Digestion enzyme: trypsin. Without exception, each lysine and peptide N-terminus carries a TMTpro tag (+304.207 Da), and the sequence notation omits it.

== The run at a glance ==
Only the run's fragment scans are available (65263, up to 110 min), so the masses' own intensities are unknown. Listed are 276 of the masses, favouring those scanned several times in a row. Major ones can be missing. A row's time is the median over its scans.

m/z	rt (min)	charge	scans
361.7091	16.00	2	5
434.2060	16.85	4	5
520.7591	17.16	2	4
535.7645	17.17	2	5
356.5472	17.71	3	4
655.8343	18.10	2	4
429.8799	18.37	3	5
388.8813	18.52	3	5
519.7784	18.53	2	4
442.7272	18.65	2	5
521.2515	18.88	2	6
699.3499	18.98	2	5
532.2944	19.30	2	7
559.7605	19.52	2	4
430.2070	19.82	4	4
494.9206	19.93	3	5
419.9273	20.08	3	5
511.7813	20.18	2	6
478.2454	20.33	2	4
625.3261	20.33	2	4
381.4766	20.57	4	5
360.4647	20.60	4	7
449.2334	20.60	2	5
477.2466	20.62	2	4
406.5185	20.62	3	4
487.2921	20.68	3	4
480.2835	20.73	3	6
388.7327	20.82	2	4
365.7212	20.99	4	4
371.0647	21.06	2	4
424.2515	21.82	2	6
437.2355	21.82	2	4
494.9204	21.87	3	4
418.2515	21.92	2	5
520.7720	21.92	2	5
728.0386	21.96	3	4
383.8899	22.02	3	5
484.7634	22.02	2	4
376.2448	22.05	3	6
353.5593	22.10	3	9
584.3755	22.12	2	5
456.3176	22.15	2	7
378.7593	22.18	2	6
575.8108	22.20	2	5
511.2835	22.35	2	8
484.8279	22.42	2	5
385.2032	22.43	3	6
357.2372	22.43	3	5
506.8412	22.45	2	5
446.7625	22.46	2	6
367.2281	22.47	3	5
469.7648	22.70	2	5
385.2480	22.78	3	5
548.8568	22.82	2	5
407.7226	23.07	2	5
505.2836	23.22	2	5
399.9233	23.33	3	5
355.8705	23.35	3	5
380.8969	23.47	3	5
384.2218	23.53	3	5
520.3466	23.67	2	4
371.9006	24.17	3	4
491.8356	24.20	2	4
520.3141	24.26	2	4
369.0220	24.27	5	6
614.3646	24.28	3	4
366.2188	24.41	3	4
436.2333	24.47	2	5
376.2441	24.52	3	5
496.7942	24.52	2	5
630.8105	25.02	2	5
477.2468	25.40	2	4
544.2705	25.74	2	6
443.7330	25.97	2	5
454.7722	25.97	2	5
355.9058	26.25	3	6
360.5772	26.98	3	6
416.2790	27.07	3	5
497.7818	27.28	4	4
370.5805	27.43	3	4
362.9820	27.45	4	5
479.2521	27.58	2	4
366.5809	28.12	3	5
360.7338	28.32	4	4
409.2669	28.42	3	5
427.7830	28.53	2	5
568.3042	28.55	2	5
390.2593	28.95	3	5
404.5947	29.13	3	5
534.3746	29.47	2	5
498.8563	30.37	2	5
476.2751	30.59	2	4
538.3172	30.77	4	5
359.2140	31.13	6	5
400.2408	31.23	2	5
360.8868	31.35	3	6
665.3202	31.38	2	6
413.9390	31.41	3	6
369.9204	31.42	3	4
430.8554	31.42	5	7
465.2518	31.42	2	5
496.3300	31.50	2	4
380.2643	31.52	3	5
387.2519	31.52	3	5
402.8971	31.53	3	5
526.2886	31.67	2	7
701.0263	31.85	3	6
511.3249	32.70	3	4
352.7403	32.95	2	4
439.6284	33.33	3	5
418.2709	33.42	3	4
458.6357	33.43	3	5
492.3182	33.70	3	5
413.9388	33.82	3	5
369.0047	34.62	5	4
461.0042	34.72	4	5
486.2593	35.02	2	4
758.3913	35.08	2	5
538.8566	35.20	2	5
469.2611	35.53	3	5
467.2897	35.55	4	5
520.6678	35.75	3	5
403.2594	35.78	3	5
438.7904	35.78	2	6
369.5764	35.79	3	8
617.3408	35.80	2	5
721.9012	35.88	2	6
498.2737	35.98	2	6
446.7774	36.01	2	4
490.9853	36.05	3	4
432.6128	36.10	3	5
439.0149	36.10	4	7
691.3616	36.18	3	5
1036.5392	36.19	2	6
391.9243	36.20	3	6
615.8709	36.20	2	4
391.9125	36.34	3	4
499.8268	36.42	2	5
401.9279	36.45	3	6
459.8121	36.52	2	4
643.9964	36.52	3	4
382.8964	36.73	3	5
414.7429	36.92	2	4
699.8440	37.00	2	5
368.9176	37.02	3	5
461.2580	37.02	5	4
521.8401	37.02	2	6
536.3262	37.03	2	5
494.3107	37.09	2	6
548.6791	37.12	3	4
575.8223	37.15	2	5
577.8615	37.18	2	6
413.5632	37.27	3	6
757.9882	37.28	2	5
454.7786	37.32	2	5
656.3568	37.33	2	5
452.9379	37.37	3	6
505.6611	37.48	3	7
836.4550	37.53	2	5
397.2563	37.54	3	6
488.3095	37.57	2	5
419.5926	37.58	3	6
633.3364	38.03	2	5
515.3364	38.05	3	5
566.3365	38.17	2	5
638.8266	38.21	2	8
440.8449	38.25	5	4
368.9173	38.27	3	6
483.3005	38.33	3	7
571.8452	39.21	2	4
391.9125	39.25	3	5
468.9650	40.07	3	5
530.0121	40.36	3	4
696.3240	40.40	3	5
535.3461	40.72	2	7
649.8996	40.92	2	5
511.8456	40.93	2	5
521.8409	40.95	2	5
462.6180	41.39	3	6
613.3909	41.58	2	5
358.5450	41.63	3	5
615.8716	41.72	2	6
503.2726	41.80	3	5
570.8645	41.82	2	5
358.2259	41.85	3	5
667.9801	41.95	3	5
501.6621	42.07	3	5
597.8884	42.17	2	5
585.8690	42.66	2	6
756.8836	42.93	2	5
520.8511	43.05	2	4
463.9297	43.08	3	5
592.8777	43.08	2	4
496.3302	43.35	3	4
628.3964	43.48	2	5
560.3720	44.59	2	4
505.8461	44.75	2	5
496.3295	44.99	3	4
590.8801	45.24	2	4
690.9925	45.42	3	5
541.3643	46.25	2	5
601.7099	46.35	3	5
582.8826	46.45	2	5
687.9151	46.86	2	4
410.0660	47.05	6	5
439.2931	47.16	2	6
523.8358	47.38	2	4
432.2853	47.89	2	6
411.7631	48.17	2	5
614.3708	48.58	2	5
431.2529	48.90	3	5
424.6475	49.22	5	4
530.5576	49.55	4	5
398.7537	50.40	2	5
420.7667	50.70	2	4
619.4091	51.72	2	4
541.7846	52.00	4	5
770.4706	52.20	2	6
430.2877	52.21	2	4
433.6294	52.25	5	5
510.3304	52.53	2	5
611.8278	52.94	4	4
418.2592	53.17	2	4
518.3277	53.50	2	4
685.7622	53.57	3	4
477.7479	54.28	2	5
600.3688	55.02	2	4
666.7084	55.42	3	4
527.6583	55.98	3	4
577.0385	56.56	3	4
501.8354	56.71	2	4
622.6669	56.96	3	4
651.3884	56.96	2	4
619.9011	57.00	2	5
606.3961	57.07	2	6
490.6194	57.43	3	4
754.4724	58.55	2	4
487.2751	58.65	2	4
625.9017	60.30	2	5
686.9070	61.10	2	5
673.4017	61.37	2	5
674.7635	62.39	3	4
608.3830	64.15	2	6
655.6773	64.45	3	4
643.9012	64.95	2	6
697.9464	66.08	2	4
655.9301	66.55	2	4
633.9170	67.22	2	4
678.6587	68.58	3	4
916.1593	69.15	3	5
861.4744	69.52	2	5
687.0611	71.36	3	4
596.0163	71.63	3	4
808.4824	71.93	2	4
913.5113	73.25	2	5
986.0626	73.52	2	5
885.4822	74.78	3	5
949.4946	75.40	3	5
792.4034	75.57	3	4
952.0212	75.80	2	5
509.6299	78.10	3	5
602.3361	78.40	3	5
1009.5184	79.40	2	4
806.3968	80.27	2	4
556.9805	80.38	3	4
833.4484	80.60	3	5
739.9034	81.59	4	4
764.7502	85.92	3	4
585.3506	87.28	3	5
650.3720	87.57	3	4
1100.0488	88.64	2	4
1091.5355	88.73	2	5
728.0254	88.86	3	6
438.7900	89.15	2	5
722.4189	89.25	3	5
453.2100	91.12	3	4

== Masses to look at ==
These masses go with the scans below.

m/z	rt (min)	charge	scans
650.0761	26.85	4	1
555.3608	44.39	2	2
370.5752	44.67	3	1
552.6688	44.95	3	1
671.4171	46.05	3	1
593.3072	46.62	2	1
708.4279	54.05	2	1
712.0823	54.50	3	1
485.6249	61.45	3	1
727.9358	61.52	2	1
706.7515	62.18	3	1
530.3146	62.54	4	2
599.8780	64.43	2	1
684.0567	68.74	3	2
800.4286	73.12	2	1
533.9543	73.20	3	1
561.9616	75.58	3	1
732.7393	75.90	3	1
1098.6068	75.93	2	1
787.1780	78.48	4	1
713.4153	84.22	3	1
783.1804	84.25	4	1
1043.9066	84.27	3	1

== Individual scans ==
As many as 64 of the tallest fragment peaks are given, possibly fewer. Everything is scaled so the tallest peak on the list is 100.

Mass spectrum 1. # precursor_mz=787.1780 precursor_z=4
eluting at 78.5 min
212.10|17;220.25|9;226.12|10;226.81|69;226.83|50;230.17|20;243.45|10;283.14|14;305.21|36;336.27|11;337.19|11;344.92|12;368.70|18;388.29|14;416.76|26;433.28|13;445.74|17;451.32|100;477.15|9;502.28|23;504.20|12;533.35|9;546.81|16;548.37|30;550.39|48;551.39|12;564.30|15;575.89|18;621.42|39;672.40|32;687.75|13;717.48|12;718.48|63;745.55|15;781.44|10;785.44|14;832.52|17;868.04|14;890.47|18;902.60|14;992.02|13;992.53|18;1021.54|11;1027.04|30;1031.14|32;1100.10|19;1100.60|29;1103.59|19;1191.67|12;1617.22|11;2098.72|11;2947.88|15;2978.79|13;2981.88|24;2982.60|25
Match: QVGM[Oxidation]ATLAVPIHNAEEAFNPNAVK
Assignment confidence: 0.90
Assignments:
  283.14 int PNA
  305.21 whole tag
  416.76 y5++
  433.28 b1
  451.32 y1
  550.39 y2
  621.42 y3
  672.40 b4-CH4SO
  832.52 y5
  890.47 b6-H2O
  1027.04 b17++
  1191.67 b9

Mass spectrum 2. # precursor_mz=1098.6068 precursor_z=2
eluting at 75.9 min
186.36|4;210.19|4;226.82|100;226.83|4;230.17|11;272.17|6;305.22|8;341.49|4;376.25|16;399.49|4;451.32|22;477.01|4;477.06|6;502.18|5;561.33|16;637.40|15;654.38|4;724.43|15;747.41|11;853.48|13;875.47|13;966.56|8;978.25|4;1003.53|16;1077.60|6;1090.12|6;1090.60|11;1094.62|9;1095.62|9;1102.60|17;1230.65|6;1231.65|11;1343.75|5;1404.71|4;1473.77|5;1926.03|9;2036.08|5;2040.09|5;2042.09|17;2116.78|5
Match: AGQWQQVQLESWK
Assignment confidence: 0.99
Assignments:
  305.22 whole tag
  376.25 b1
  451.32 y1
  561.33 b3
  637.40 y2
  724.43 y3
  747.41 b4
  853.48 y4
  875.47 b5
  966.56 y5
  1003.53 b6
  1077.60 y6-NH3
  1094.62 y6
  1095.62 y6 isotope
  1102.60 b7
  1230.65 b8

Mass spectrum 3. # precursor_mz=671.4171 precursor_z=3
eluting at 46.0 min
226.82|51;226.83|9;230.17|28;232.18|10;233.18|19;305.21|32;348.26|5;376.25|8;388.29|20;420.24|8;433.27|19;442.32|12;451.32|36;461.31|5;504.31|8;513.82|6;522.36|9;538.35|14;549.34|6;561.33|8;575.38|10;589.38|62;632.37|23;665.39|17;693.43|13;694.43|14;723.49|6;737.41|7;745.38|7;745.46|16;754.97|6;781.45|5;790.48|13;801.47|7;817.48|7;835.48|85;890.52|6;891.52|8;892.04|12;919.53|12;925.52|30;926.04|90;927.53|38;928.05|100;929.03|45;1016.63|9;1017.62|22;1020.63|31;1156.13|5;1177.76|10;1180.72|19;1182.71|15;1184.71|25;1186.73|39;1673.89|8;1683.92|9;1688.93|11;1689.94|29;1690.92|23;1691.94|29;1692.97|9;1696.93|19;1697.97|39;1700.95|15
Match: QAGALKPGTEK
Assignment confidence: 0.99
Assignments:
  305.21 whole tag
  433.27 b1
  451.32 y1
  504.31 b2
  561.33 b3
  589.38 b6++
  632.37 b4
  745.46 b5
  754.97 y9++
  790.48 y10++
  817.48 y5-H2O
  835.48 y5
  1177.76 b6

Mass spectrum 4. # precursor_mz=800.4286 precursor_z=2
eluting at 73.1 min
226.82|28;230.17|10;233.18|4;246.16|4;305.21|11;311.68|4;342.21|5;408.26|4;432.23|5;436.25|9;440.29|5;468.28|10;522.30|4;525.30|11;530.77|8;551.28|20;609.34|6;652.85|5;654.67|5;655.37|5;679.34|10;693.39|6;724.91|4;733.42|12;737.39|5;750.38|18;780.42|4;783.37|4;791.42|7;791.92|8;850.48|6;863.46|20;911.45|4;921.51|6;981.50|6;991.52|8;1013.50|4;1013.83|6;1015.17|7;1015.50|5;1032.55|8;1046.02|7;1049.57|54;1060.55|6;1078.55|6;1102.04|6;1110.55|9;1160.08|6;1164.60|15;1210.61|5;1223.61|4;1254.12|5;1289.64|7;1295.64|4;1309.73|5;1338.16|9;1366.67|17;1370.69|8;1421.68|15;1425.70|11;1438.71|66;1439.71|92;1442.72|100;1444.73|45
Match: MDQALQSYLAR
Assignment confidence: 0.99
Assignments:
  246.16 y2
  305.21 whole tag
  342.21 y3-NH3
  408.26 a1
  436.25 b1
  522.30 y4
  551.28 b2
  609.34 y5
  679.34 b3
  737.39 y6
  750.38 b4
  791.42 parent-H2O++
  791.92 parent-NH3++
  850.48 y7
  863.46 b5
  921.51 y8
  991.52 b6
  1032.55 y9-NH3
  1049.57 y9
  1060.55 b7-H2O
  1078.55 b7
  1164.60 y10
  1223.61 b8-H2O

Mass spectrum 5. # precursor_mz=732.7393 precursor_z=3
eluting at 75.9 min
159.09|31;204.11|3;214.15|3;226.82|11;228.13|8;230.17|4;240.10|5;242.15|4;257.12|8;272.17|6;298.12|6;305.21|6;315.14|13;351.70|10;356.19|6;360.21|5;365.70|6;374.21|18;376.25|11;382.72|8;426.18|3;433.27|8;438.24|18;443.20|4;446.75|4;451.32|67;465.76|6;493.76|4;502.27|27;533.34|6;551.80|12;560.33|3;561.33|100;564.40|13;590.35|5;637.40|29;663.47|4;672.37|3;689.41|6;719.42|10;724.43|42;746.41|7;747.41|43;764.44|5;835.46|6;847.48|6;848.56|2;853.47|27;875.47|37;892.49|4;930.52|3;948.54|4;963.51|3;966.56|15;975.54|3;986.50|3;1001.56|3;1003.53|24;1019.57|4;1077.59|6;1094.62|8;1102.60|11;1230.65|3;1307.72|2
Same neutral mass as scan 2, at another charge and at about the same time. Shared peaks include scan 2's b7, b8, y1, y2, y3, y4, y5 and y6.
Match: AGQWQQVQLESWK
Assignment confidence: 0.99
Assignments:
  159.09 imm(W)
  214.15 int QL-CO
  228.13 int QV
  242.15 int QL
  257.12 int QQ
  305.21 whole tag
  315.14 int QW
  356.19 int QQV
  376.25 b1
  433.27 b2
  443.20 int QWQ
  451.32 y1
  533.34 a3
  561.33 b3
  637.40 y2
  719.42 a4
  724.43 y3
  747.41 b4
  835.46 y4-H2O
  847.48 a5
  853.47 y4
  875.47 b5
  948.54 y5-H2O
  966.56 y5
  975.54 a6
  986.50 b6-NH3
  1003.53 b6
  1077.59 y6-NH3
  1094.62 y6
  1102.60 b7
  1230.65 b8

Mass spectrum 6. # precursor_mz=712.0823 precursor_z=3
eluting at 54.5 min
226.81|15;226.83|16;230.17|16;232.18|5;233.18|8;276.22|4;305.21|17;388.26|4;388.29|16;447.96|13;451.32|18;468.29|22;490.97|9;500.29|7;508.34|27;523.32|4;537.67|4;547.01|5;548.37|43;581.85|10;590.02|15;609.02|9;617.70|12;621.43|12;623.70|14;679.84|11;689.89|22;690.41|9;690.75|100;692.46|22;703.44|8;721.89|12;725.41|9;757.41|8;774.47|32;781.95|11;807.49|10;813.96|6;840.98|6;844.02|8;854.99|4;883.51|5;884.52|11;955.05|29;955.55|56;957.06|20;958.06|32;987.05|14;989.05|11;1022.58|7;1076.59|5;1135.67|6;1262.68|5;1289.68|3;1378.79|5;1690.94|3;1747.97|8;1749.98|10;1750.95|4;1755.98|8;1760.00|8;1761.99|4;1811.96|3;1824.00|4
Match: M[Oxidation]KDLNTDALGK
Assignment confidence: 0.99
Assignments:
  305.21 whole tag
  451.32 y1
  500.29 b3++
  508.34 y2
  621.43 y3
  690.75 parent-CH4SO+++
  692.46 y4
  721.89 b7++
  757.41 b8++
  807.49 y5
  813.96 b9++
  1022.58 y7
  1135.67 y8
  1378.79 b7-CH4SO

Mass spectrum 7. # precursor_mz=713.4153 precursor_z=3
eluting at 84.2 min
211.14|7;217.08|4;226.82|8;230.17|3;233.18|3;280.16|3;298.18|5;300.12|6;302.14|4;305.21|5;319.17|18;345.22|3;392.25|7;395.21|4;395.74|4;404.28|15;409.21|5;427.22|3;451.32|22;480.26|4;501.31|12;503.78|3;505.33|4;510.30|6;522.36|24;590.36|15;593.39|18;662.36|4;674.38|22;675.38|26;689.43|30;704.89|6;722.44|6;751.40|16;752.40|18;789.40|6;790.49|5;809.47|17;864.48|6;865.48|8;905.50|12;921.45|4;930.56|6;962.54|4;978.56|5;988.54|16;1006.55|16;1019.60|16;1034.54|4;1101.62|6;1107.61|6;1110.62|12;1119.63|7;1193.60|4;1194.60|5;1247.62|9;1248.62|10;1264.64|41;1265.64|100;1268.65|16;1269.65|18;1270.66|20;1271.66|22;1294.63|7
Match: VWVTDTIPLSEAAK
Assignment confidence: 0.99
Assignments:
  280.16 int PLS-H2O
  298.18 int PLS
  305.21 whole tag
  404.28 b1
  427.22 int DTIP
  451.32 y1
  505.33 y2-NH3
  510.30 y7++
  522.36 y2
  590.36 b2
  593.39 y3
  689.43 b3
  722.44 y4
  809.47 y5
  905.50 b5
  988.54 b6-H2O
  1006.55 b6
  1019.60 y7
  1101.62 b7-H2O
  1119.63 b7
Further peaks fit a co-eluting peptide: SIMDILEGSR/2 at m/z 712.89, with y3 319.17, y6 674.38, b4 751.40, y7 789.40, b5 864.48

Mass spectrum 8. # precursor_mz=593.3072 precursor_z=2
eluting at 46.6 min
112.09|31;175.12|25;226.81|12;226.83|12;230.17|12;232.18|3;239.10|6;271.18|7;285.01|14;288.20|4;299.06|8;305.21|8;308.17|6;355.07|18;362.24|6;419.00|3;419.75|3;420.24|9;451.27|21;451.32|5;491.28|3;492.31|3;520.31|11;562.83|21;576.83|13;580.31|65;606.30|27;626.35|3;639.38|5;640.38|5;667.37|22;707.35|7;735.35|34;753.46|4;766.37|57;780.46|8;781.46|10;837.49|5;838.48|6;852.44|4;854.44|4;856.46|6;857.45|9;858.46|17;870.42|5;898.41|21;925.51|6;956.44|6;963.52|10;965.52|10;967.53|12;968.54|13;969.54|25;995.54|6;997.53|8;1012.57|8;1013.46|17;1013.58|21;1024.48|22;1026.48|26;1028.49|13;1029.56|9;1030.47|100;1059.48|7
Match: DADEYLR
Assignment confidence: 0.99
Assignments:
  112.09 imm(R-NH3)
  175.12 y1
  271.18 y2-NH3
  288.20 y2
  305.21 whole tag
  420.24 b1
  451.27 y3
  491.28 b2
  580.31 y4
  606.30 b3
  707.35 a4
  735.35 b4
  766.37 y6
  870.42 a5
  898.41 b5

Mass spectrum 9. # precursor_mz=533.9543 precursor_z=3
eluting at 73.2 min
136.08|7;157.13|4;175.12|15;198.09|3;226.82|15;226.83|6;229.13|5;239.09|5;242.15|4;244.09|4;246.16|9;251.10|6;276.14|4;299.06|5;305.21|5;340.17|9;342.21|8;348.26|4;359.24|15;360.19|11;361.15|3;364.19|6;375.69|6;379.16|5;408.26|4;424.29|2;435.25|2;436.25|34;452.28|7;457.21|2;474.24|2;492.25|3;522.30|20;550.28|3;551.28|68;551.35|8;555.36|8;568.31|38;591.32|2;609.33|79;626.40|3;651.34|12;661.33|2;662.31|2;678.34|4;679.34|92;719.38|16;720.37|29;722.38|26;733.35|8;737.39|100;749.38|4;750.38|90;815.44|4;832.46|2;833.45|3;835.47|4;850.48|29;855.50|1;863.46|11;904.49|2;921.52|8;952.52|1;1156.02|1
The same neutral mass as scan 4, at another charge and at about the same time. Shared peaks include scan 4's b4, b5, y2, y4, y5, y6, y7 and y8.
Match: MDQALQSYLAR
Assignment confidence: 0.99
Assignments:
  136.08 imm(Y)
  175.12 y1
  229.13 y2-NH3
  242.15 int LQ
  244.09 int DQ
  246.16 y2
  251.10 int SY
  305.21 whole tag
  342.21 y3-NH3
  359.24 y3
  360.19 y6-H2O++
  361.15 int QSY-H2O
  364.19 int SYL
  379.16 int QSY
  408.26 a1
  436.25 b1
  492.25 int LQSY
  522.30 y4
  551.28 b2
  591.32 y5-H2O
  609.33 y5
  651.34 a3
  661.33 b3-H2O
  662.31 b3-NH3
  679.34 b3
  719.38 y6-H2O
  720.37 y6-NH3
  722.38 a4
  733.35 b4-NH3
  737.39 y6
  750.38 b4
  832.46 y7-H2O
  833.45 y7-NH3
  835.47 a5
  850.48 y7
  863.46 b5
  904.49 y8-NH3
  921.52 y8

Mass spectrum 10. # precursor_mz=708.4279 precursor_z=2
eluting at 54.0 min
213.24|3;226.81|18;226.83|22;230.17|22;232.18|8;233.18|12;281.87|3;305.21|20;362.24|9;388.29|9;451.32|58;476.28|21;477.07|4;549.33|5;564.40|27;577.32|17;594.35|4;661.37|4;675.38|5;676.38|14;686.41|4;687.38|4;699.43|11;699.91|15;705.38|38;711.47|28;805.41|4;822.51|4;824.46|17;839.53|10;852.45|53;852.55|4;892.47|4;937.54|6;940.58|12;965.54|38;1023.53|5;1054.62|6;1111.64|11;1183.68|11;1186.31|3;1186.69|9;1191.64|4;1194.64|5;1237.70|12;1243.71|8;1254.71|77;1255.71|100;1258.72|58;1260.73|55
Match: GNTQFIK
Assignment confidence: 0.99
Assignments:
  305.21 whole tag
  362.24 b1
  451.32 y1
  476.28 b2
  549.33 a3
  564.40 y2
  577.32 b3
  687.38 b4-H2O
  699.43 parent-H2O++
  699.91 parent-NH3++
  705.38 b4
  711.47 y3
  822.51 y4-NH3
  824.46 a5
  839.53 y4
  852.45 b5
  937.54 a6
  940.58 y5
  965.54 b6
  1054.62 y6

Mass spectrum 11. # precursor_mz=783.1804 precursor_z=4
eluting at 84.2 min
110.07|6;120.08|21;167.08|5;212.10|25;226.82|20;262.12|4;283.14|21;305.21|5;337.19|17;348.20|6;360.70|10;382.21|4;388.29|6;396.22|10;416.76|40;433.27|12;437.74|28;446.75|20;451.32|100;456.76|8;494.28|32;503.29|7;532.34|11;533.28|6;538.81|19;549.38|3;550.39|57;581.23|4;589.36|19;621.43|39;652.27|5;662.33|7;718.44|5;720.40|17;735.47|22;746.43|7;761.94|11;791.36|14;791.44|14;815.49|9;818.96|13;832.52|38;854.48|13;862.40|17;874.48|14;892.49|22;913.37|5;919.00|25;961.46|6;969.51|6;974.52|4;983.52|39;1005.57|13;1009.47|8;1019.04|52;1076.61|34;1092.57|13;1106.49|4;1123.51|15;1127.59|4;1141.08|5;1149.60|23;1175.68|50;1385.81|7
Compared with scan 1, the neutral mass is about 15.99 Da lighter. Shared peaks include scan 1's b1, y1, y2, y3, y5 and y5++. Moved by the same mass, divided by the ion's charge: that scan's b9 to 1175.68, b17++ to 1019.04.
Match: QVGMATLAVPIHNAEEAFNPNAVK
Assignment confidence: 0.99
Assignments:
  110.07 imm(H)
  120.08 imm(F)
  212.10 int NP
  262.12 int FN
  283.14 int PNA
  305.21 whole tag
  348.20 int PIH
  382.21 int PNAV
  416.76 y5++
  433.27 b1
  451.32 y1
  532.34 b2
  533.28 int PIHNA
  538.81 y7-NH3++
  550.39 y2
  589.36 b3
  621.43 y3
  662.33 int PIHNAE
  718.44 y4-NH3
  720.40 b4
  735.47 y4
  761.94 b12++
  791.44 b5
  815.49 y5-NH3
  818.96 b13++
  832.52 y5
  854.48 b14++
  874.48 b6-H2O
  892.49 b6
  919.00 b15++
  969.51 y15-NH3++
  974.52 b16-H2O++
  983.52 b16++
  1005.57 b7
  1019.04 b17++
  1076.61 b8
  1092.57 b18++
  1141.08 b19-NH3++
  1149.60 b19++
  1175.68 b9
  1385.81 b11

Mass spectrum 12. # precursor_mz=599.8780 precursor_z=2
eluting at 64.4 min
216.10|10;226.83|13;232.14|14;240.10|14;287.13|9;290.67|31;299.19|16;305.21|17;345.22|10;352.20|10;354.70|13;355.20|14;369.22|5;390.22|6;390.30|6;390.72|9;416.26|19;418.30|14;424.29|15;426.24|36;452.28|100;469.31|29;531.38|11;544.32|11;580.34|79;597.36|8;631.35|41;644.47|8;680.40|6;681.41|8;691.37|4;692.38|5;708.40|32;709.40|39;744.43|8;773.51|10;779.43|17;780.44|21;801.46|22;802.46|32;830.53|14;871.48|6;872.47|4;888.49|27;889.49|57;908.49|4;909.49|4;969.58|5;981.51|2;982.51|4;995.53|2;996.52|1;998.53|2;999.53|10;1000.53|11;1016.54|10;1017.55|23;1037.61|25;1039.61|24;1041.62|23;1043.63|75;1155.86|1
Match: ILIEGPPR
Assignment confidence: 0.90
Assignments:
  305.21 whole tag
  352.20 y3-NH3
  369.22 y3
  390.30 a1
  418.30 b1
  426.24 y4
  531.38 b2
  644.47 b3
  773.51 b4
  830.53 b5
Further peaks fit a co-eluting peptide: FQQAQSGLSQALGR/3 at m/z 599.00, with y2 232.14, y3 345.22, y4 416.26, y5 544.32, b2 580.34, y6 631.35, b3 708.40, y7 744.43, b4 779.43, y8 801.46, y9 888.49, y10 1016.54

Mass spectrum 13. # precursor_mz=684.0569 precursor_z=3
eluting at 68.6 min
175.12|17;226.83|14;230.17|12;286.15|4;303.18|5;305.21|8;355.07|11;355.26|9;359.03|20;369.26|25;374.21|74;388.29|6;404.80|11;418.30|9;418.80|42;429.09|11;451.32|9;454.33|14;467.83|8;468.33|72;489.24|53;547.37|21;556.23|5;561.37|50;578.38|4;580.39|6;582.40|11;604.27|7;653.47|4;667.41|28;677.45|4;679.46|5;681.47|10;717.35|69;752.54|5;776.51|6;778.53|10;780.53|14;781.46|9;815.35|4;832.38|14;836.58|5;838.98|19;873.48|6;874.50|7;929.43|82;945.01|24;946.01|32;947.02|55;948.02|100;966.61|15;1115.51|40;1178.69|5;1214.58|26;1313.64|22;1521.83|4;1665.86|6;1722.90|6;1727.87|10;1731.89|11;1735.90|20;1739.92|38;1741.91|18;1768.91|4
Match: KVVWPDLDDAQR
Assignment confidence: 0.99
Assignments:
  175.12 y1
  286.15 y2-NH3
  303.18 y2
  305.21 whole tag
  369.26 b1++
  374.21 y3
  418.80 b2++
  468.33 b3++
  489.24 y4
  556.23 int PDLDD
  561.37 b4++
  604.27 y5
  667.41 b6++
  717.35 y6
  781.46 b8++
  815.35 y7-NH3
  832.38 y7
  836.58 b2
  838.98 b9++
  874.50 b10++
  929.43 y8
  1115.51 y9
  1214.58 y10
  1313.64 y11

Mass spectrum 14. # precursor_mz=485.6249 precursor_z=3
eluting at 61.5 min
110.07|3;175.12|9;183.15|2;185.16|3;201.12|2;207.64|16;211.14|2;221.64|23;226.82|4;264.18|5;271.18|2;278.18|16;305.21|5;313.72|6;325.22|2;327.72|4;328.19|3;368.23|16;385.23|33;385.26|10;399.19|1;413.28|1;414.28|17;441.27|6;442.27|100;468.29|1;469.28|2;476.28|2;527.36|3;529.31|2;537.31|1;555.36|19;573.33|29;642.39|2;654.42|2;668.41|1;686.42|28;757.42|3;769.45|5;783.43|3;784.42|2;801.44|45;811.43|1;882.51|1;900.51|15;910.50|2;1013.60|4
Match: HLVDLSTPLR
Assignment confidence: 0.99
Assignments:
  110.07 imm(H)
  175.12 y1
  183.15 int PL-CO
  201.12 int LS
  211.14 int PL
  221.64 b1++
  271.18 y2-NH3
  278.18 b2++
  305.21 whole tag
  327.72 b3++
  328.19 int LVD
  368.23 y3-NH3
  385.23 b4++
  385.26 y3
  414.28 a1
  441.27 int LVDL
  442.27 b1
  468.29 y4-H2O
  469.28 y4-NH3
  476.28 b6-H2O++
  527.36 a2
  555.36 b2
  573.33 y5
  654.42 b3
  668.41 y6-H2O
  686.42 y6
  769.45 b4
  783.43 y7-H2O
  784.42 y7-NH3
  801.44 y7
  882.51 y8-H2O
  900.51 y8
  1013.60 y9

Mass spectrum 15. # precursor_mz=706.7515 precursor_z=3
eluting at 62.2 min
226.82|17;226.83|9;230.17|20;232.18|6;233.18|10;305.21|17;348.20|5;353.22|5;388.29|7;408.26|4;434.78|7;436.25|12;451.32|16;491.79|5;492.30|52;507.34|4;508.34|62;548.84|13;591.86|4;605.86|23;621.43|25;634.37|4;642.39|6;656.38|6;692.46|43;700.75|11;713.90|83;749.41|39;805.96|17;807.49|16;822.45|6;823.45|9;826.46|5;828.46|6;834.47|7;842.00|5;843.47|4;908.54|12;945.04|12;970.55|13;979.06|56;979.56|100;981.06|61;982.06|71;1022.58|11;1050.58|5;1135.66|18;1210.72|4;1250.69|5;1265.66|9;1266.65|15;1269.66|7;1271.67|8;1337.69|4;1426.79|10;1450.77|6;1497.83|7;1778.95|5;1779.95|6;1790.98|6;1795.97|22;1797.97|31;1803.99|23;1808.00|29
Against scan 6, the neutral mass is about 15.99 Da lighter. The peaks in common include scan 6's y1, y2, y3, y4, y5, y7 and y8. Shifted by that mass, divided by the ion's charge: scan 6's b3++ to 492.30, b7++ to 713.90, b8++ to 749.41, b9++ to 805.96.
Match: MKDLNTDALGK
Assignment confidence: 0.99
Assignments:
  305.21 whole tag
  408.26 a1
  434.78 b2++
  436.25 b1
  451.32 y1
  492.30 b3++
  508.34 y2
  548.84 b4++
  605.86 b5++
  621.43 y3
  656.38 b6++
  692.46 y4
  700.75 parent-H2O+++
  713.90 b7++
  749.41 b8++
  805.96 b9++
  807.49 y5
  834.47 b10++
  842.00 y10++
  908.54 y6
  1022.58 y7
  1135.66 y8
  1210.72 b5
  1250.69 y9
  1426.79 b7
  1497.83 b8

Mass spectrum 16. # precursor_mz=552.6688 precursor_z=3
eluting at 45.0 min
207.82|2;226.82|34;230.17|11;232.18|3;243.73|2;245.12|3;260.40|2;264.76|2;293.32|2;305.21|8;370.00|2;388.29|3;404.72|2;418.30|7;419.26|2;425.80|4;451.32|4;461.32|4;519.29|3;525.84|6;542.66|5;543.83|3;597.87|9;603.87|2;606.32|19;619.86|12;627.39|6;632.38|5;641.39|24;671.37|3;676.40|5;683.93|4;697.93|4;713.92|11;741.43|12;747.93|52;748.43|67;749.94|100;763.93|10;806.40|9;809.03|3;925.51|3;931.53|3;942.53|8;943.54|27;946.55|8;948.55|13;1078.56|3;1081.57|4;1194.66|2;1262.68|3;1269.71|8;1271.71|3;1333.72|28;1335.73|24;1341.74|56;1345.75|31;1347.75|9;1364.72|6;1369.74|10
Match: LKAESGSLSR
Assignment confidence: 0.99
Assignments:
  245.12 y2-NH3
  305.21 whole tag
  418.30 b1
  425.80 b2++
  461.32 b3++
  519.29 y5
  525.84 b4++
  597.87 b6++
  606.32 y6
  619.86 y9++
  632.38 b7-H2O++
  641.39 b7++
  697.93 b8++
  806.40 y8

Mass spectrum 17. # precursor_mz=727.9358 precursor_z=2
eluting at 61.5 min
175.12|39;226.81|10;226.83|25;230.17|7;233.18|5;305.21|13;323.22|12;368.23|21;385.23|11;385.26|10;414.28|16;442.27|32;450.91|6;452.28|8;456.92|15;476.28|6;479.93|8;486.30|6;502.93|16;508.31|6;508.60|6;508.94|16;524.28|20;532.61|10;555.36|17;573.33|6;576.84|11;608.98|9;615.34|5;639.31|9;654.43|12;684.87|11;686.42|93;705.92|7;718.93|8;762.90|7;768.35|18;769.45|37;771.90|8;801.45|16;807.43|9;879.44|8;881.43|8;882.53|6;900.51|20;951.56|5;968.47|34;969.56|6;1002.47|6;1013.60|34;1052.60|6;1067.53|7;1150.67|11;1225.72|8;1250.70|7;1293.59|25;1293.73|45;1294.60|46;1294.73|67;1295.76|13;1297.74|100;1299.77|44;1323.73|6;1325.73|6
The same neutral mass as scan 14, in a different charge state and at about the same time. Shared peaks include that scan's b4, y1, y3, y5, y6, y7, y8 and y9.
Match: HLVDLSTPLR
Assignment confidence: 0.99
Assignments:
  175.12 y1
  305.21 whole tag
  368.23 y3-NH3
  385.26 y3
  414.28 a1
  442.27 b1
  476.28 b6-H2O++
  486.30 y4
  555.36 b2
  573.33 y5
  654.43 b3
  686.42 y6
  718.93 parent-H2O++
  769.45 b4
  801.45 y7
  882.53 b5
  900.51 y8
  951.56 b6-H2O
  969.56 b6
  1013.60 y9
  1052.60 b7-H2O

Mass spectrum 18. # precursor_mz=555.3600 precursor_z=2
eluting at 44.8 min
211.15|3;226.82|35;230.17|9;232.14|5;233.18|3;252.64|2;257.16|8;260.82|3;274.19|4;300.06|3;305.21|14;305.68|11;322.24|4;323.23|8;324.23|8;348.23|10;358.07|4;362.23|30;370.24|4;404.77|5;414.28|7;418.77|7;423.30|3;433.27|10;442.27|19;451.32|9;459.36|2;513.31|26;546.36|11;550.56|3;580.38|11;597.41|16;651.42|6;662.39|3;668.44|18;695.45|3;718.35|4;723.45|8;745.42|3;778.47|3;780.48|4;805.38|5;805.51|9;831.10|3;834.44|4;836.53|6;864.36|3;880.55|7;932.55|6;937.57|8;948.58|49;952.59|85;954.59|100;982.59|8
Match: HAPLLVR
Assignment confidence: 0.85
Alternatives: something unlisted [0.15]
Assignments:
  257.16 y2-NH3
  274.19 y2
  305.21 whole tag
  324.23 int PLL
  362.23 b4++
  370.24 y3-NH3
  414.28 a1
  418.77 b5++
  423.30 int PLLV
  442.27 b1
  513.31 b2
  546.36 parent-H2O++
  580.38 y5-NH3
  597.41 y5
  651.42 y6-NH3
  668.44 y6
  723.45 b4
  836.53 b5

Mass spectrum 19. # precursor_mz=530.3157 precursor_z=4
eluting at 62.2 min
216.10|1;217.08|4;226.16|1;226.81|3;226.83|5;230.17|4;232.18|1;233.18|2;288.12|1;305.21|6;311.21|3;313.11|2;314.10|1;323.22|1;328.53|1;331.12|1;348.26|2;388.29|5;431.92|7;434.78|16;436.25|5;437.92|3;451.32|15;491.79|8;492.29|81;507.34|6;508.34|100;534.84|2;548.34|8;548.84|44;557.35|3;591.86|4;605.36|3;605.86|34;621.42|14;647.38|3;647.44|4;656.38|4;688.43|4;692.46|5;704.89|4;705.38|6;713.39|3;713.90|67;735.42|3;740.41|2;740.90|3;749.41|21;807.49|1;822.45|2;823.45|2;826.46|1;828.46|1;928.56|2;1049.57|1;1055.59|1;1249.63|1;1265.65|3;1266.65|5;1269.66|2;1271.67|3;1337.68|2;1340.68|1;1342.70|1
Same neutral mass as scan 15, at another charge and at about the same time. Recurring here: that scan's b6++, b7++, b8++, y1, y2, y3, y4 and y5.
Match: MKDLNTDALGK
Assignment confidence: 0.99
Assignments:
  216.10 int NT
  217.08 int TD
  226.16 y1++
  288.12 int TDA
  305.21 whole tag
  311.21 y3++
  313.11 int NTD-H2O
  331.12 int NTD
  434.78 b2++
  436.25 b1
  451.32 y1
  492.29 b3++
  508.34 y2
  548.34 int KD
  548.84 b4++
  605.86 b5++
  621.42 y3
  647.38 b6-H2O++
  656.38 b6++
  692.46 y4
  704.89 b7-H2O++
  705.38 b7-NH3++
  713.90 b7++
  740.41 b8-H2O++
  740.90 b8-NH3++
  749.41 b8++
  807.49 y5

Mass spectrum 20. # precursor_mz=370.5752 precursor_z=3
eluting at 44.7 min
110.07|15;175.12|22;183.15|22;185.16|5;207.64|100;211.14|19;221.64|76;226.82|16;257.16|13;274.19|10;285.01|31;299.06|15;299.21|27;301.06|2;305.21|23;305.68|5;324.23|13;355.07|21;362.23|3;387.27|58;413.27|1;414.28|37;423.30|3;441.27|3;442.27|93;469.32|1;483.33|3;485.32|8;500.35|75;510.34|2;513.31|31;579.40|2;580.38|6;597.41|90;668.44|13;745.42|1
Same neutral mass as scan 18, in a different charge state and at about the same time. Recurring here: scan 18's b1, b2, b4++, y2, y5 and y6.
Match: HAPLLVR
Assignment confidence: 0.99
Assignments:
  110.07 imm(H)
  175.12 y1
  183.15 int PL-CO
  211.14 int PL
  221.64 b1++
  257.16 b2++
  274.19 y2
  299.21 y5++
  305.21 whole tag
  305.68 b3++
  324.23 int PLL
  362.23 b4++
  387.27 y3
  414.28 a1
  423.30 int PLLV
  442.27 b1
  483.33 y4-NH3
  485.32 a2
  500.35 y4
  513.31 b2
  580.38 y5-NH3
  597.41 y5
  668.44 y6

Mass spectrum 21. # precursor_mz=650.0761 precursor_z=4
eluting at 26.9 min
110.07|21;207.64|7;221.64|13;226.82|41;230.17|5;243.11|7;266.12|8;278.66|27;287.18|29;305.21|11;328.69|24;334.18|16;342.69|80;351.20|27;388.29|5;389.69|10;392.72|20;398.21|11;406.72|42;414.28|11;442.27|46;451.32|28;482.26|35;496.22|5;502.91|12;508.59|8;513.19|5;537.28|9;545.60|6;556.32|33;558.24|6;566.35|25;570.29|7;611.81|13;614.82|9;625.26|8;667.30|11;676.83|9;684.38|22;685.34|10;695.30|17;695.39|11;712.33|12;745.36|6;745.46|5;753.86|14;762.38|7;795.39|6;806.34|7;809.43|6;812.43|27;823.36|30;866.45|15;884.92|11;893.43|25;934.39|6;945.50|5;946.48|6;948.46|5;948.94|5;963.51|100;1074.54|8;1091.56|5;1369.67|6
Match: HNQQPTETEHQPGNEDK
Assignment confidence: 0.99
Assignments:
  110.07 imm(H)
  221.64 b1++
  243.11 int NQ
  266.12 int HQ
  278.66 b2++
  305.21 whole tag
  334.18 b3-NH3++
  342.69 b3++
  398.21 b4-NH3++
  406.72 b4++
  414.28 a1
  442.27 b1
  451.32 y1
  482.26 y6++
  496.22 int TEHQ
  502.91 b10+++
  513.19 int PGNED
  537.28 y7-H2O++
  545.60 b11+++
  556.32 b2
  558.24 int PTETE
  566.35 y2
  570.29 b7++
  611.81 b8-H2O++
  614.82 y8++
  676.83 b9-NH3++
  684.38 b3
  685.34 b9++
  695.30 int PTETEH
  695.39 y3
  745.36 b10-NH3++
  753.86 b10++
  809.43 y4
  812.43 b4
  866.45 y5
  884.92 y13-NH3++
  893.43 y13++
  945.50 y6-H2O
  946.48 y6-NH3
  948.46 y14-H2O++
  948.94 y14-NH3++
  963.51 y6
  1074.54 y7-NH3
  1091.56 y7
  1369.67 b9

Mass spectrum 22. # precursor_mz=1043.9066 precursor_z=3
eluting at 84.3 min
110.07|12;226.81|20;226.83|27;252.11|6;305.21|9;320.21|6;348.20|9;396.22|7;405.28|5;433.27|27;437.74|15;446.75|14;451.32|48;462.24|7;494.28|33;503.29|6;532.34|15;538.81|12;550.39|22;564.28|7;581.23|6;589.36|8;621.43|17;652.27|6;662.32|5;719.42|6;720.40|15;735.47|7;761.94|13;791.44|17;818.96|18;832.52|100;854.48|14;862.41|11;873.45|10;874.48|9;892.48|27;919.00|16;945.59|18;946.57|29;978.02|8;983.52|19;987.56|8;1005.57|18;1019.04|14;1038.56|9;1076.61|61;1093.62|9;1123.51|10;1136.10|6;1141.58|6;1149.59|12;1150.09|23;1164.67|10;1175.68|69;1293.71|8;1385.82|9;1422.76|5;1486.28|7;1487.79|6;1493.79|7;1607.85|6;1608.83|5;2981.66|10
The same neutral mass as scan 11, in a different charge state and at about the same time. Recurring here: scan 11's b16++, b17++, b19++, y1, y2, y3, y4 and y5.
Match: QVGMATLAVPIHNAEEAFNPNAVK
Assignment confidence: 0.99
Assignments:
  110.07 imm(H)
  252.11 int HN
  305.21 whole tag
  348.20 int PIH
  405.28 a1
  433.27 b1
  451.32 y1
  462.24 int PIHN
  532.34 b2
  538.81 y7-NH3++
  550.39 y2
  589.36 b3
  621.43 y3
  662.32 int PIHNAE
  720.40 b4
  735.47 y4
  761.94 b12++
  791.44 b5
  818.96 b13++
  832.52 y5
  854.48 b14++
  874.48 b6-H2O
  892.48 b6
  919.00 b15++
  946.57 y6
  978.02 y15++
  983.52 b16++
  987.56 b7-H2O
  1005.57 b7
  1019.04 b17++
  1076.61 b8
  1093.62 y7
  1149.59 b19++
  1150.09 b19++ isotope
  1164.67 y8
  1175.68 b9
  1293.71 y9
  1385.82 b11
  1422.76 y10
  1493.79 y11
  1607.85 y12

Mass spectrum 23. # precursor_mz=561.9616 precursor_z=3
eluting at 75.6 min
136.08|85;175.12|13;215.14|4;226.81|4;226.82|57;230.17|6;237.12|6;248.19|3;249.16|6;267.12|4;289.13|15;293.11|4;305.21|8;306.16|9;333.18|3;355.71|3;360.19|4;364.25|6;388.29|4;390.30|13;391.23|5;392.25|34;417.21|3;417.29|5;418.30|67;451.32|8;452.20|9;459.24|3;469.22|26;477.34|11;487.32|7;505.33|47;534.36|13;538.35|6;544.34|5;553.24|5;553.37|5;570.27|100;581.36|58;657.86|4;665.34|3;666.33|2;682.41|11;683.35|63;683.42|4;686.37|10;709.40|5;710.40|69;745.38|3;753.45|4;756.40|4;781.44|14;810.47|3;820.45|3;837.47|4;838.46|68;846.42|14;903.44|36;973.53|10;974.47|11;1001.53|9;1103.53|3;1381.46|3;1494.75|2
Match: LYEAGYITYMR
Assignment confidence: 0.99
Assignments:
  136.08 imm(Y)
  175.12 y1
  215.14 int IT
  289.13 y2-NH3
  293.11 int YE
  305.21 whole tag
  306.16 y2
  333.18 y5-H2O++
  390.30 a1
  418.30 b1
  452.20 y3-NH3
  469.22 y3
  553.24 y4-NH3
  553.37 a2
  570.27 y4
  581.36 b2
  665.34 y5-H2O
  666.33 y5-NH3
  682.41 a3
  683.35 y5
  710.40 b3
  753.45 a4
  781.44 b4
  810.47 a5
  820.45 b5-H2O
  838.46 b5
  846.42 y6
  903.44 y7
  973.53 a6
  974.47 y8
  1001.53 b6
  1103.53 y9

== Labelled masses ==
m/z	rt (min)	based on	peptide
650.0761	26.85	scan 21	HNQQPTETEHQPGNEDK
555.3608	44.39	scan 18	HAPLLVR
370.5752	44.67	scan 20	HAPLLVR
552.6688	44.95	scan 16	LKAESGSLSR
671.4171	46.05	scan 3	QAGALKPGTEK
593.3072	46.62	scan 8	DADEYLR
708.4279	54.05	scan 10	GNTQFIK
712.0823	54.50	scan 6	M[Oxidation]KDLNTDALGK
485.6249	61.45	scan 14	HLVDLSTPLR
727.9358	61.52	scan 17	HLVDLSTPLR
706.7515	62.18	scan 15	MKDLNTDALGK
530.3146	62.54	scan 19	MKDLNTDALGK
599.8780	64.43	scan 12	ILIEGPPR
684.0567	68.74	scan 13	KVVWPDLDDAQR
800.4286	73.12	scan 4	MDQALQSYLAR
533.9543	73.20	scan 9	MDQALQSYLAR
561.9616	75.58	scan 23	LYEAGYITYMR
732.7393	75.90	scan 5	AGQWQQVQLESWK
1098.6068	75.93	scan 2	AGQWQQVQLESWK
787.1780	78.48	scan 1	QVGM[Oxidation]ATLAVPIHNAEEAFNPNAVK
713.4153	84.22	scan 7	VWVTDTIPLSEAAK
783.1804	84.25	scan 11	QVGMATLAVPIHNAEEAFNPNAVK
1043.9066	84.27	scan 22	QVGMATLAVPIHNAEEAFNPNAVK